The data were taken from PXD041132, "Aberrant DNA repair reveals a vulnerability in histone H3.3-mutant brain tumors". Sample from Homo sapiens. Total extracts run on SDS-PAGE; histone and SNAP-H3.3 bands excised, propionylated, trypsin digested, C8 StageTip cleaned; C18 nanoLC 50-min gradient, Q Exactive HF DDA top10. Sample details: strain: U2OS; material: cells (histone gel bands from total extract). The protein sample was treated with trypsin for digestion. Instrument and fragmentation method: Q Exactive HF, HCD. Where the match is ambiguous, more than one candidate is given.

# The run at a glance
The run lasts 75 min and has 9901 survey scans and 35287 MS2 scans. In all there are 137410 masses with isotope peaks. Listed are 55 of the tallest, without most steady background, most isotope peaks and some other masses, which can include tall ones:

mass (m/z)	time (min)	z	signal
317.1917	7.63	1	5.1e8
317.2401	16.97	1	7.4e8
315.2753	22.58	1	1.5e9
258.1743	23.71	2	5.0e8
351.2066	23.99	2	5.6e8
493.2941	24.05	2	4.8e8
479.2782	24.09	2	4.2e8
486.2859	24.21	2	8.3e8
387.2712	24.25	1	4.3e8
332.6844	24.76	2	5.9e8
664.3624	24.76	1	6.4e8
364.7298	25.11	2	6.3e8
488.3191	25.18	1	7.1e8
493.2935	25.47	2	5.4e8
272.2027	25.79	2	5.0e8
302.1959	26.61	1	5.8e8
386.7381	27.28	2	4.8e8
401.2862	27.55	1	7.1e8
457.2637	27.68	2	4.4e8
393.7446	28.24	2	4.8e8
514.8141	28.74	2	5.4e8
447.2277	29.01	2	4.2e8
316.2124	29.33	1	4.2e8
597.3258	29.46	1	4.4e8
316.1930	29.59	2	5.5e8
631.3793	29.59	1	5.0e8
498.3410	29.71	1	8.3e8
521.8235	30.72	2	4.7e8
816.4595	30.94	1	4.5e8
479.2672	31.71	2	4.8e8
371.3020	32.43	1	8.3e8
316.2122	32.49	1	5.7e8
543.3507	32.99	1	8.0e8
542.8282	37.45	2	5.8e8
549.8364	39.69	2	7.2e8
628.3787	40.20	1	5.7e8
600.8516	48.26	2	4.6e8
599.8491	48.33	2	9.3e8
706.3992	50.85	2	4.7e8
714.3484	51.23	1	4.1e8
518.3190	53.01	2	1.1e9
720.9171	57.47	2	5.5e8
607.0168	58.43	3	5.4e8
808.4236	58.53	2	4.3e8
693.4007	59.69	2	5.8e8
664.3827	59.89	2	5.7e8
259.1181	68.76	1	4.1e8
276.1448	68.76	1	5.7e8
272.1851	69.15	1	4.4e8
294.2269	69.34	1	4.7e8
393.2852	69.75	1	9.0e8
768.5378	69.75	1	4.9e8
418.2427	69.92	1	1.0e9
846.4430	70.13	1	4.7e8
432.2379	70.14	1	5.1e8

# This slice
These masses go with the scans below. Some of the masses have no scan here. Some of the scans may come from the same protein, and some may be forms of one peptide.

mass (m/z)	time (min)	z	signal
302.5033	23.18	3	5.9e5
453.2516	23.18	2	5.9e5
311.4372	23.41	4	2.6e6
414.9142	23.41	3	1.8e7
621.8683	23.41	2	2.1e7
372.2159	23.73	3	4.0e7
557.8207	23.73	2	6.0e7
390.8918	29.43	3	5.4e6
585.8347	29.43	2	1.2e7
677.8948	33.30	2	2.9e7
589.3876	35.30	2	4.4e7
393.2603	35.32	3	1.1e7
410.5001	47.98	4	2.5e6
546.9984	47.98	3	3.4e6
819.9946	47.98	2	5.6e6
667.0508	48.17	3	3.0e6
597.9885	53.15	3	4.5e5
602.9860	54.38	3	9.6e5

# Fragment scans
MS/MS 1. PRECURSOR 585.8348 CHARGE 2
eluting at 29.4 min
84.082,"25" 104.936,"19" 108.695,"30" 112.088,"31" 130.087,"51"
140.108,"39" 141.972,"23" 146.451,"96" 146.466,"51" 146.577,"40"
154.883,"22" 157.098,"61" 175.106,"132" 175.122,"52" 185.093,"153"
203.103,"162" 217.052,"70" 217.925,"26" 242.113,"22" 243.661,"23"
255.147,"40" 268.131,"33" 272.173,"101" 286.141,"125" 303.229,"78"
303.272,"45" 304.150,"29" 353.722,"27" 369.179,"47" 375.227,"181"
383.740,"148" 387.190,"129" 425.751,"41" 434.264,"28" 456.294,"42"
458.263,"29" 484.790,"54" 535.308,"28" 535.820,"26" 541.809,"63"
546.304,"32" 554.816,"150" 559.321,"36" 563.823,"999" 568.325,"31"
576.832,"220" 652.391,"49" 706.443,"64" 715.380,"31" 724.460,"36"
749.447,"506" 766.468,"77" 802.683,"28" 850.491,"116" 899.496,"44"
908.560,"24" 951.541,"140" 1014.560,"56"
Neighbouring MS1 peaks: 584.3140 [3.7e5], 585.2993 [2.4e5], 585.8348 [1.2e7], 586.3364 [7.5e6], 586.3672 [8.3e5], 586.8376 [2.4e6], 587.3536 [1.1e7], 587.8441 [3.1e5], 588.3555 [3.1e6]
Peak labels:
- 175.122: y1
- 272.173: y2
- 456.294: y3
- 766.468: y6
- 383.740: y6++
- 434.264: y7++
- 484.790: y8++
- 535.308: y9++
- 203.103: b2
- 304.150: b3
- 715.380: b7
- 899.496: b8
- 255.147: y2-NH3
- 652.391: y5-NH3
- 749.447: y6-NH3
- 375.227: y6-NH3++
- 850.491: y7-NH3
- 425.751: y7-NH3++
- 951.541: y8-NH3
- 185.093: b2-H2O
- 286.141: b3-H2O
- 387.190: b4-H2O
- 175.106: a2
- 576.832: p-H2O++
- 112.088: Imm-R-NH3
Candidates, best first:
#1 TTTTPGRK[Propionyl]PR [highly likely]
From: High mobility group protein HMG-I/HMG-Y (HMGA1, P17096)

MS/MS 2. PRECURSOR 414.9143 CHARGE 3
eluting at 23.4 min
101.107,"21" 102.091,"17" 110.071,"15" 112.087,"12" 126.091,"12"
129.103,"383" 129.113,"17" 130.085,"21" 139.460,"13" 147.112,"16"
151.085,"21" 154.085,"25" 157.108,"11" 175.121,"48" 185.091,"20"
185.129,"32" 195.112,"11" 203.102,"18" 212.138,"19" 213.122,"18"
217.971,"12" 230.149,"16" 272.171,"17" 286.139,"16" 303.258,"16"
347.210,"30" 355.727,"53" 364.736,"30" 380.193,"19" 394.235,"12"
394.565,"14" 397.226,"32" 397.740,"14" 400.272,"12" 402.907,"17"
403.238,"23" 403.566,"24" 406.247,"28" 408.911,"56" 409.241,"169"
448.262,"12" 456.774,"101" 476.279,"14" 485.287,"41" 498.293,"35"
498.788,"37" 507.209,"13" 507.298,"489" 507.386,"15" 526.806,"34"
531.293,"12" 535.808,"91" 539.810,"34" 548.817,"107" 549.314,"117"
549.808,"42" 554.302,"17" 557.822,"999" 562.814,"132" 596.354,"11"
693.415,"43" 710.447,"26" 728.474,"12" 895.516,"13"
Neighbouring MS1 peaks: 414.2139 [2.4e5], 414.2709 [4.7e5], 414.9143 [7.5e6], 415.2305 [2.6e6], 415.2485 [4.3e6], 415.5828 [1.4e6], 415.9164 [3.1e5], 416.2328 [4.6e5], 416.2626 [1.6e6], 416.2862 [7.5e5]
Peak labels:
- 175.121: y1
- 272.171: y2
- 400.272: y3
- 710.447: y6
- 355.727: y6++
- 406.247: y7++
- 456.774: y8++
- 507.298: y9++
- 557.822: y10++
- 230.149: b2
- 157.108: y1-H2O
- 596.354: y5-NH3
- 693.415: y6-NH3
- 347.210: y6-NH3++
- 397.740: y7-NH3++
- 895.516: y8-NH3
- 448.262: y8-NH3++
- 498.293: y9-H2O++
- 498.788: y9-NH3++
- 548.817: y10-H2O++
- 549.314: y10-NH3++
- 212.138: b2-H2O
- 213.122: b2-NH3
- 101.107: a1
- 408.911: p-H2O+++
- 409.241: p-NH3+++
- 185.091: internal-TT-H2O
- 203.102: internal-TT
- 112.087: Imm-R-NH3
- 129.113: Imm-R
Candidates, best first:
#1 KTTTTPGRKPR [almost certain]
From: High mobility group protein HMG-I/HMG-Y (HMGA1, P17096)

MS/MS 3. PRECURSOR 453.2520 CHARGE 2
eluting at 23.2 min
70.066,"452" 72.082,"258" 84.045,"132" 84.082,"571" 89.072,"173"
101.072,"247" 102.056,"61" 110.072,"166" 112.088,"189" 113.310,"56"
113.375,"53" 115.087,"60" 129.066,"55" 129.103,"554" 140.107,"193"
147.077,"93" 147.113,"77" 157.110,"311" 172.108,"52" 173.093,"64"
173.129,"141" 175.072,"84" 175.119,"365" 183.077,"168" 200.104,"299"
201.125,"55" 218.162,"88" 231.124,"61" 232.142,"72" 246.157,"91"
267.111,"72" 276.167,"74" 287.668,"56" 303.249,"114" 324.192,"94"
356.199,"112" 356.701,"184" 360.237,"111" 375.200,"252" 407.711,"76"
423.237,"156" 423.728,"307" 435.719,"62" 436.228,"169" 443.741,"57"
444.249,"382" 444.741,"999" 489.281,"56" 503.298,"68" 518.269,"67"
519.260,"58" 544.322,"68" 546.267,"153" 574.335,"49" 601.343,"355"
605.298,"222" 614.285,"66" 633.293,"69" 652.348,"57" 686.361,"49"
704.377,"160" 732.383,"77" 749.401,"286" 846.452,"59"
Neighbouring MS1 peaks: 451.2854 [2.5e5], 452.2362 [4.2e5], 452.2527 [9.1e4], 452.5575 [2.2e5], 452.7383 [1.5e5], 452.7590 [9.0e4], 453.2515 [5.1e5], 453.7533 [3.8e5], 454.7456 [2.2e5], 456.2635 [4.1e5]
Peak labels:
- 175.119: y1
- 232.142: y2
- 360.237: y3
- 489.281: y4
- 652.348: y5
- 749.401: y6
- 375.200: y6++
- 546.267: b4
- 157.110: y1-H2O
- 444.249: p-H2O++
- 444.741: p-NH3++
- 70.066: Imm-P
- 84.045: Imm-E-H2O
- 84.082: Imm-K-NH3
- 102.056: Imm-E
- 112.088: Imm-R-NH3
Candidates, best first:
#1 RPYEKGR [almost certain]
From: DnaJ homolog subfamily A member 1 (DNAJA1, P31689)

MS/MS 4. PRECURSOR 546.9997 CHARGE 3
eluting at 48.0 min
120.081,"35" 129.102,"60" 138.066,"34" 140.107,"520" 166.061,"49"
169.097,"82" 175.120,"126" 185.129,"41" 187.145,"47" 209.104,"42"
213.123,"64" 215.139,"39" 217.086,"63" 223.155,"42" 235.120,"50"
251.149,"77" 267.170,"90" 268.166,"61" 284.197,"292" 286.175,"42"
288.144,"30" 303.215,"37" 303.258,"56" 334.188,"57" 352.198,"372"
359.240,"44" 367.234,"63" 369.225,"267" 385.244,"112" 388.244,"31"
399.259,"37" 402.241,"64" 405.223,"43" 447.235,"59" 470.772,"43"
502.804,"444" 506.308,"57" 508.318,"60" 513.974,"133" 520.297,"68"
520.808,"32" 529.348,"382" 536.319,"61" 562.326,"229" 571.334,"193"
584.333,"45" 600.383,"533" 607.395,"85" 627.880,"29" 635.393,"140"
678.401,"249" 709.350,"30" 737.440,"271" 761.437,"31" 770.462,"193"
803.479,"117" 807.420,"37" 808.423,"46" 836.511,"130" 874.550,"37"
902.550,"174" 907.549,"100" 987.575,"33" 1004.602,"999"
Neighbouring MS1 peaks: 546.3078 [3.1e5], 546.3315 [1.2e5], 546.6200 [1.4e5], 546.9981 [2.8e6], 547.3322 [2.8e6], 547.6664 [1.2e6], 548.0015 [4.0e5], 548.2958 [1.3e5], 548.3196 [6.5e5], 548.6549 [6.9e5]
Peak labels:
- 175.120: y1
- 359.240: y3
- 529.348: y5
- 600.383: y6
- 737.440: y7
- 369.225: y7++
- 836.511: y8
- 907.549: y9
- 1004.602: y10
- 502.804: y10++
- 571.334: y11++
- 627.880: y12++
- 678.401: y13++
- 770.462: y14++
- 513.974: y14+++
- 284.197: b2
- 385.244: b3
- 635.393: b5
- 803.479: b7
- 402.241: b7++
- 902.550: b8
- 584.333: b11++
- 987.575: y10-NH3
- 267.170: b2-NH3
- 367.234: b3-H2O
- 607.395: a5
- 874.550: a8
- 169.097: internal-PA
- 185.129: internal-LA
- 187.145: internal-TL-CO
- 209.104: internal-HA
- 215.139: internal-TL
- 223.155: internal-LH-CO
- 235.120: internal-HP
- 251.149: internal-LH
- 268.166: internal-PAV
- 286.175: internal-K[Propionyl]T
- 334.188: internal-TLH-H2O
- 352.198: internal-TLH
- 399.259: internal-K[Propionyl]TL
- 405.223: internal-HPAV
- 536.319: internal-K[Propionyl]TLH
Candidates, best first:
#1 VK[Propionyl]TLHPAVHAGILAR [highly likely]
From: Bifunctional purine biosynthesis protein ATIC (ATIC, P31939)

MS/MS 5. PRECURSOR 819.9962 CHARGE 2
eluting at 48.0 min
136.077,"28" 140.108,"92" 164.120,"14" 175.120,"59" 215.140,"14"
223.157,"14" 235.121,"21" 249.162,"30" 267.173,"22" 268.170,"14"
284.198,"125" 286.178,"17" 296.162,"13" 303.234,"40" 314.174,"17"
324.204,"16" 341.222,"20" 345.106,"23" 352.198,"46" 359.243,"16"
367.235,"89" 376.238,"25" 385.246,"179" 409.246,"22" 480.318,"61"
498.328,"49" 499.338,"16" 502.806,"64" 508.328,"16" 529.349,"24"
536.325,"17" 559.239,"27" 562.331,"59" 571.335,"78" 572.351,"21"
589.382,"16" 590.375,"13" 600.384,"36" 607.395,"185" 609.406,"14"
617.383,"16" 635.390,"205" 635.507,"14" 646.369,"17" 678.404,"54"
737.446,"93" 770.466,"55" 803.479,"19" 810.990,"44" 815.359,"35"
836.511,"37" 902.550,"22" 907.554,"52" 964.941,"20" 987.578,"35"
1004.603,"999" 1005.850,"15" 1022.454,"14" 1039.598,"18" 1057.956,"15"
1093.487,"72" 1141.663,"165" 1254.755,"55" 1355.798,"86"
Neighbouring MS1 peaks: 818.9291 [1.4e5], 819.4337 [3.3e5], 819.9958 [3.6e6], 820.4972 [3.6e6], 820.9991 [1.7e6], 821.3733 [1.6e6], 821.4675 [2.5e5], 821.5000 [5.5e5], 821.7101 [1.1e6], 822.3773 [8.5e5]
The same neutral mass as scan 4, at another charge and at about the same time. The peaks in common include that scan's y7, y8, y9, y10, y10++, y11++, y13++ and y14++.
Peak labels:
- 175.120: y1
- 359.243: y3
- 529.349: y5
- 600.384: y6
- 737.446: y7
- 836.511: y8
- 907.554: y9
- 1004.603: y10
- 502.806: y10++
- 1141.663: y11
- 571.335: y11++
- 1254.755: y12
- 1355.798: y13
- 678.404: y13++
- 770.466: y14++
- 284.198: b2
- 385.246: b3
- 498.328: b4
- 635.390: b5
- 803.479: b7
- 902.550: b8
- 1039.598: b9
- 987.578: y10-NH3
- 267.173: b2-NH3
- 367.235: b3-H2O
- 480.318: b4-H2O
- 617.383: b5-H2O
- 607.395: a5
- 810.990: p-H2O++
- 215.140: internal-TL
- 235.121: internal-HP
- 286.178: internal-K[Propionyl]T
- 352.198: internal-TLH
- 536.325: internal-K[Propionyl]TLH
Candidates, best first:
#1 VK[Propionyl]TLHPAVHAGILAR [highly likely]
From: Bifunctional purine biosynthesis protein ATIC (ATIC, P31939)

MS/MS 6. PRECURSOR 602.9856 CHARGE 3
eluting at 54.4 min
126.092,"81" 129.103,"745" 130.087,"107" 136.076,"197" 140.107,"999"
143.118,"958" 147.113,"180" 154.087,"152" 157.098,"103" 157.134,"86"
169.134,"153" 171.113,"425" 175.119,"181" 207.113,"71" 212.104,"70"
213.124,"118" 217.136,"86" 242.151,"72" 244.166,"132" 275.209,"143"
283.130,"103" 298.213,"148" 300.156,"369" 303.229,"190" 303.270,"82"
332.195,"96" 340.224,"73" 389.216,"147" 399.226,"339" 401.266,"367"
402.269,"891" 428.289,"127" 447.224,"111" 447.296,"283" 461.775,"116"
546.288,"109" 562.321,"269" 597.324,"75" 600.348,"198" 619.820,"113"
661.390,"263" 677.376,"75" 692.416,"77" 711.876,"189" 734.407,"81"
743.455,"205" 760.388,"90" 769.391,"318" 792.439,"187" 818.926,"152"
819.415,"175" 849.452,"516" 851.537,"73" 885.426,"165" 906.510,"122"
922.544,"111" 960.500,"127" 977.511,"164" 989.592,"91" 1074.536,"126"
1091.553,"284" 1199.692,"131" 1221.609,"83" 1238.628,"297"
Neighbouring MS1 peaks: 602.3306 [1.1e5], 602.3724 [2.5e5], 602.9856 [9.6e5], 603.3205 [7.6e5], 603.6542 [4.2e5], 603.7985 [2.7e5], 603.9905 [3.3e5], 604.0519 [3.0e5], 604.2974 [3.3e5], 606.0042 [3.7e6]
Peak labels:
- 147.113: y1
- 275.209: y2
- 447.296: y4
- 562.321: y5
- 661.390: y6
- 792.439: y7
- 849.452: y8
- 977.511: y9
- 1091.553: y10
- 546.288: y10++
- 1238.628: y11
- 619.820: y11++
- 711.876: y12++
- 769.391: y13++
- 818.926: y14++
- 171.113: b2
- 129.103: y1-H2O
- 130.087: y1-NH3
- 1074.536: y10-NH3
- 1221.609: y11-NH3
- 760.388: y13-H2O++
- 143.118: a2
- 300.156: internal-DK[Propionyl]
- 332.195: internal-K[Propionyl]F
- 399.226: internal-VDK[Propionyl]
- 447.224: internal-DK[Propionyl]F
Candidates, best first:
#1 GLVDK[Propionyl]FNQGMVDTAKK [highly likely]
From: Protein disulfide isomerase CRELD2 (CRELD2, Q6UXH1)

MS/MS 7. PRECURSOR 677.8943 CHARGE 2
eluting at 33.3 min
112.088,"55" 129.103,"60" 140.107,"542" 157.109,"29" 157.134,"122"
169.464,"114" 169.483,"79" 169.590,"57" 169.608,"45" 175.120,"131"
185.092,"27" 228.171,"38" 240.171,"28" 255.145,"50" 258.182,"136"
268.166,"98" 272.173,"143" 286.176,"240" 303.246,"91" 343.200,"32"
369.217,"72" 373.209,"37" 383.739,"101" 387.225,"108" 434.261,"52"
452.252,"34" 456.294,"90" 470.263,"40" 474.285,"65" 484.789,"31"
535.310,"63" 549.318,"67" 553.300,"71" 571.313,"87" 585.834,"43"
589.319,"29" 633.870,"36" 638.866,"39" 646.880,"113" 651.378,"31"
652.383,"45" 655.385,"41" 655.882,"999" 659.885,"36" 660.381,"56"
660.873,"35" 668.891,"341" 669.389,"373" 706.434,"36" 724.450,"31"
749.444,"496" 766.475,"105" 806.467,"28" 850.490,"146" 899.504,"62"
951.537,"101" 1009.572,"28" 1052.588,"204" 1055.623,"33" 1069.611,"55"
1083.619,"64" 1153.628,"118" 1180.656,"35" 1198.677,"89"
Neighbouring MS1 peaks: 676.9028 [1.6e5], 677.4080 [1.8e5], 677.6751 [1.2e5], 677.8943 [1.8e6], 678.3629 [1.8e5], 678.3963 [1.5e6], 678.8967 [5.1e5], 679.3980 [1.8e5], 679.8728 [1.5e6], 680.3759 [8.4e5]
Compared with scan 1, the neutral mass is about 184.12 Da heavier. Shared peaks include scan 1's y1, y2, y3, y6, y6++, y7++, y8++ and y9++. Moved by the same mass: that scan's b2 to 387.225 (b3 here), b7 to 899.504 (b8 here), b8 to 1083.619 (b9 here).
Peak labels:
- 175.120: y1
- 272.173: y2
- 456.294: y3
- 766.475: y6
- 383.739: y6++
- 434.261: y7++
- 484.789: y8++
- 1069.611: y9
- 535.310: y9++
- 585.834: y10++
- 286.176: b2
- 387.225: b3
- 589.319: b5
- 899.504: b8
- 1083.619: b9
- 1180.656: b10
- 157.109: y1-H2O
- 255.145: y2-NH3
- 652.383: y5-NH3
- 749.444: y6-NH3
- 850.490: y7-NH3
- 951.537: y8-NH3
- 1052.588: y9-NH3
- 1153.628: y10-NH3
- 268.166: b2-H2O
- 369.217: b3-H2O
- 470.263: b4-H2O
- 571.313: b5-H2O
- 157.134: a1
- 258.182: a2
- 1055.623: a9
- 668.891: p-H2O++
- 669.389: p-NH3++
- 112.088: Imm-R-NH3
Candidates, best first:
#1 K[Propionyl]TTTTPGRK[Propionyl]PR [more likely than not]
#2 [Propionyl]-KTTTTPGRK[Propionyl]PR [less likely]
From: High mobility group protein HMG-I/HMG-Y (HMGA1, P17096)

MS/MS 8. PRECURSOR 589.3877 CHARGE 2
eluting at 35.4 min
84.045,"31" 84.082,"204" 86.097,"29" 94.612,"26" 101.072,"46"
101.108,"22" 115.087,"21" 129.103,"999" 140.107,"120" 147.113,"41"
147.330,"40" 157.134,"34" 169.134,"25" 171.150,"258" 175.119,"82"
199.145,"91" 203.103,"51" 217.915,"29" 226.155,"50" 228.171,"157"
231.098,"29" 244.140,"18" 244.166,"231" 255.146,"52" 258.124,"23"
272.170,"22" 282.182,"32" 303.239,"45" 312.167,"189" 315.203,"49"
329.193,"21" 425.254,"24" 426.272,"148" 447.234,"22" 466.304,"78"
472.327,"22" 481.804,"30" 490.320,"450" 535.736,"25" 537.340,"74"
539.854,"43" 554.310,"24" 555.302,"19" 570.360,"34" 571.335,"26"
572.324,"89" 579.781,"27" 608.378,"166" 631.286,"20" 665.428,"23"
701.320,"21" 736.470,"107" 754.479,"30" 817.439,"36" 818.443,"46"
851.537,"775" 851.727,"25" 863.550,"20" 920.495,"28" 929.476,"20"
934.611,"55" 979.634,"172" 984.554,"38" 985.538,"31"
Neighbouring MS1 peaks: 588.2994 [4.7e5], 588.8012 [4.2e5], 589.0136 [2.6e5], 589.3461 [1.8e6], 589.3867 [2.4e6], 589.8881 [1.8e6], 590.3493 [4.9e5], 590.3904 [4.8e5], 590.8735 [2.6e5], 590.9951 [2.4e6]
Peak labels:
- 147.113: y1
- 244.166: y2
- 315.203: y3
- 570.360: y5
- 754.479: y6
- 851.537: y7
- 426.272: y7++
- 979.634: y8
- 490.320: y8++
- 539.854: y9++
- 199.145: b2
- 934.611: b8
- 129.103: y1-H2O
- 226.155: y2-H2O
- 481.804: y8-NH3++
- 171.150: a2
- 228.171: internal-VK
- 282.182: internal-PK[Propionyl]
- 466.304: internal-PK[Propionyl]K[Propionyl]
- 537.340: internal-PK[Propionyl]K[Propionyl]A
- 608.378: internal-PK[Propionyl]K[Propionyl]AA
- 84.082: Imm-K-NH3
- 101.108: Imm-K
Candidates, best first:
#1 VVKPK[Propionyl]K[Propionyl]AAPK [highly likely]
From: Histone H1.2 (H1-2, P16403)

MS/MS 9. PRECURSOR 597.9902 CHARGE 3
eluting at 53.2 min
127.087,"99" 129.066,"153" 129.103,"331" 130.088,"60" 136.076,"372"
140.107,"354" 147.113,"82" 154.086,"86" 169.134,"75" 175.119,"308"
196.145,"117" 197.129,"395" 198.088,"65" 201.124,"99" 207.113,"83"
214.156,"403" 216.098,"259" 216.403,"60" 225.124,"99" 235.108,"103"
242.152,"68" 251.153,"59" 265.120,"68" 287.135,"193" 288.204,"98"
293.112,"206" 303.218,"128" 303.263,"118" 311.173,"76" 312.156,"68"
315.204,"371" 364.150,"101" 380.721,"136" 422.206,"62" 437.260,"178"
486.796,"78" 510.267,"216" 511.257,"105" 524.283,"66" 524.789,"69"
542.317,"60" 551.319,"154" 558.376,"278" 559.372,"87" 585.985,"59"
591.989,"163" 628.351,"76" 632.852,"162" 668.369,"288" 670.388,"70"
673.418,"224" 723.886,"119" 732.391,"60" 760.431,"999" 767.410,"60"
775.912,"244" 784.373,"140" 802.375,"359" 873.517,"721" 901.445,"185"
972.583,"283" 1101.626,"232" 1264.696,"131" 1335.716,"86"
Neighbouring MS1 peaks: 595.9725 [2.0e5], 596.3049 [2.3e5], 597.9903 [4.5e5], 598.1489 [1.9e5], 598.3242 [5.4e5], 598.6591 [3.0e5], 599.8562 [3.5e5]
Peak labels:
- 175.119: y1
- 303.218: y2
- 558.376: y4
- 760.431: y6
- 380.721: y6++
- 873.517: y7
- 437.260: y7++
- 972.583: y8
- 486.796: y8++
- 1101.626: y9
- 551.319: y9++
- 1264.696: y10
- 632.852: y10++
- 1335.716: y11
- 668.369: y11++
- 732.391: y12++
- 775.912: y13++
- 242.152: b2
- 542.317: y9-H2O++
- 723.886: y12-NH3++
- 767.410: y13-NH3++
- 225.124: b2-NH3
- 311.173: b3-H2O
- 312.156: b3-NH3
- 510.267: b5-H2O
- 511.257: b5-NH3
- 802.375: b7-H2O
- 901.445: b8-H2O
- 214.156: a2
- 591.989: p-H2O+++
- 198.088: internal-SQ-H2O
- 201.124: internal-IS
- 207.113: internal-AY-CO
- 216.098: internal-SQ
- 235.108: internal-AY
- 265.120: internal-YE-CO
- 287.135: internal-SQA
- 293.112: internal-YE
- 364.150: internal-AYE
- 136.076: Imm-Y
Candidates, best first:
#1 QISQAYEVLSDAK[Propionyl]KR [more likely than not]
From: DnaJ homolog subfamily A member 1 (DNAJA1, P31689), if the peptide is right

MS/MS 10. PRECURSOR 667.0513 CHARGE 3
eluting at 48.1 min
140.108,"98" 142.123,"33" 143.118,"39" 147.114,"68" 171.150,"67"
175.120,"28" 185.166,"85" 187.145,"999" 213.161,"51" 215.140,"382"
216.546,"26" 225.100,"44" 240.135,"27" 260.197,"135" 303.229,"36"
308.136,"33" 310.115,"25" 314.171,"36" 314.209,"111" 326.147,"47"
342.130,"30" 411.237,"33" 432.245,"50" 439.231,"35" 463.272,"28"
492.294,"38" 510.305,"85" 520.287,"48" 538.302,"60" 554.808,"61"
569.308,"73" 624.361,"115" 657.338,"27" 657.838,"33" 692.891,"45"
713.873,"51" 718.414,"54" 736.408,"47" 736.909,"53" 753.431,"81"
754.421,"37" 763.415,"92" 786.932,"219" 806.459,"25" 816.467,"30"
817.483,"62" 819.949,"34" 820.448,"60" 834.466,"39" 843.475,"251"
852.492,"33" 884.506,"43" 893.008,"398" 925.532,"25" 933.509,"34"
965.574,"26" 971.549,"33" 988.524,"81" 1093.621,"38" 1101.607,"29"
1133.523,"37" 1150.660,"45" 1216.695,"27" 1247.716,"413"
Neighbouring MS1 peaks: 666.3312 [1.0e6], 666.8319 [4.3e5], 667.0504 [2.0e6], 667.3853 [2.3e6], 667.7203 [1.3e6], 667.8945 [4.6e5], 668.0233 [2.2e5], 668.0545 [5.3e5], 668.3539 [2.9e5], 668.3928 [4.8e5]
Peak labels:
- 147.114: y1
- 260.197: y2
- 432.245: y4
- 569.308: y5
- 753.431: y6
- 852.492: y7
- 965.574: y8
- 1150.660: y10
- 1247.716: y11
- 624.361: y11++
- 692.891: y12++
- 736.408: y13++
- 786.932: y14++
- 843.475: y15++
- 893.008: y16++
- 215.140: b2
- 314.209: b3
- 834.466: y15-H2O++
- 187.145: a2
- 185.166: internal-IV-CO
- 213.161: internal-IV
- 225.100: internal-SH
- 308.136: internal-TSH-H2O
- 310.115: internal-HGD
- 326.147: internal-TSH
- 439.231: internal-ITSH
- 736.909: y13++ M+1
Candidates, best first:
#1 TIVITSHPGQIVK[Propionyl]HGDIK [highly likely]
From: DnaJ homolog subfamily A member 1 (DNAJA1, P31689)

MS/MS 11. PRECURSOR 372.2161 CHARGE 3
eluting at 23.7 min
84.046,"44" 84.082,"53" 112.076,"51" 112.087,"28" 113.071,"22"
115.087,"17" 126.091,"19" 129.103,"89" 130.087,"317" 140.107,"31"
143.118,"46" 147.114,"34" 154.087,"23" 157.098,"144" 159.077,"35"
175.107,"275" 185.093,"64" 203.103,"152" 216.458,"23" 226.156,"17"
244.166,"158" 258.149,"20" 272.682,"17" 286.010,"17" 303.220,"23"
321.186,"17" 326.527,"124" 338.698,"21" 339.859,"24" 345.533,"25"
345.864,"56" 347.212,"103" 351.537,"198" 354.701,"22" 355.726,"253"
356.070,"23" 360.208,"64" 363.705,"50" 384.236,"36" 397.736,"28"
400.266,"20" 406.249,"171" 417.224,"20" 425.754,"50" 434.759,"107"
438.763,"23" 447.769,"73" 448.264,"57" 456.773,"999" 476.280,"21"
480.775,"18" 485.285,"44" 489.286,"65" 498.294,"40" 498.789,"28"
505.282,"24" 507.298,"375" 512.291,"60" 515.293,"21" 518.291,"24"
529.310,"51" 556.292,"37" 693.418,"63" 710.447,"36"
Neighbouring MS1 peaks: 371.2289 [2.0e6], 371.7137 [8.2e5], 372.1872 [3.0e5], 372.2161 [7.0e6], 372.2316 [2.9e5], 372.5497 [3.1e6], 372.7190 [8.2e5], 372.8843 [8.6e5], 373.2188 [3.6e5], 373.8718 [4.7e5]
Against scan 1, this peptide measures about 56.03 Da lighter. The peaks in common include scan 1's b2. Moved by the same mass, divided by the ion's charge: that scan's y3 to 400.266, y6 to 710.447, y6++ to 355.726, y7++ to 406.249, y8++ to 456.773.
Peak labels:
- 400.266: y3
- 710.447: y6
- 355.726: y6++
- 406.249: y7++
- 456.773: y8++
- 507.298: y9++
- 203.103: b2
- 693.418: y6-NH3
- 347.212: y6-NH3++
- 397.736: y7-NH3++
- 447.769: y8-H2O++
- 448.264: y8-NH3++
- 498.294: y9-H2O++
- 498.789: y9-NH3++
- 185.093: b2-H2O
- 175.107: a2
- 226.156: internal-KP
- 84.082: Imm-K-NH3
- 112.087: Imm-R-NH3
Candidates, best first:
#1 TTTTPGRKPR [almost certain]
From: High mobility group protein HMG-I/HMG-Y (HMGA1, P17096)

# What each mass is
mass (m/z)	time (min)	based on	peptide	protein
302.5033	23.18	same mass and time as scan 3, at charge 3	RPYEKGR	DNAJA1
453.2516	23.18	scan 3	RPYEKGR	DNAJA1
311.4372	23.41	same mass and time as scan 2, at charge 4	KTTTTPGRKPR	HMGA1
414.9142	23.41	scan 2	KTTTTPGRKPR	HMGA1
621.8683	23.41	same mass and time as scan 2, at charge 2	KTTTTPGRKPR	HMGA1
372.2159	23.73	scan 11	TTTTPGRKPR	HMGA1
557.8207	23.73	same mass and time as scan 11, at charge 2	TTTTPGRKPR	HMGA1
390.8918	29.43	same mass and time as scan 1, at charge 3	TTTTPGRK[Propionyl]PR	HMGA1
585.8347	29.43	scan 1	TTTTPGRK[Propionyl]PR	HMGA1
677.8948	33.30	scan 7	K[Propionyl]TTTTPGRK[Propionyl]PR (site uncertain)	HMGA1
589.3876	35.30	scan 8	VVKPK[Propionyl]K[Propionyl]AAPK	H1-2
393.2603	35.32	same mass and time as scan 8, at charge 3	VVKPK[Propionyl]K[Propionyl]AAPK	H1-2
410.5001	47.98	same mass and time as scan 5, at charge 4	VK[Propionyl]TLHPAVHAGILAR	ATIC
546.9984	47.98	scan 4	VK[Propionyl]TLHPAVHAGILAR	ATIC
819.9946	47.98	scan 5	VK[Propionyl]TLHPAVHAGILAR	ATIC
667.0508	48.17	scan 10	TIVITSHPGQIVK[Propionyl]HGDIK	DNAJA1
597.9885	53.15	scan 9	QISQAYEVLSDAK[Propionyl]KR (uncertain)	DNAJA1, if the peptide is right
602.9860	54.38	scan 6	GLVDK[Propionyl]FNQGMVDTAKK	CRELD2

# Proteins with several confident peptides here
- Scans 1, 2, 7 and 11: 2 peptides of High mobility group protein HMG-I/HMG-Y (HMGA1, P17096). These scans cover residues 74-84 of its 107 residues.
- Scans 3 and 10: 2 peptides of DnaJ homolog subfamily A member 1 (DNAJA1, P31689). These scans cover residues 284-301 and 313-319 of its 397 residues. Scan 9 may belong here too.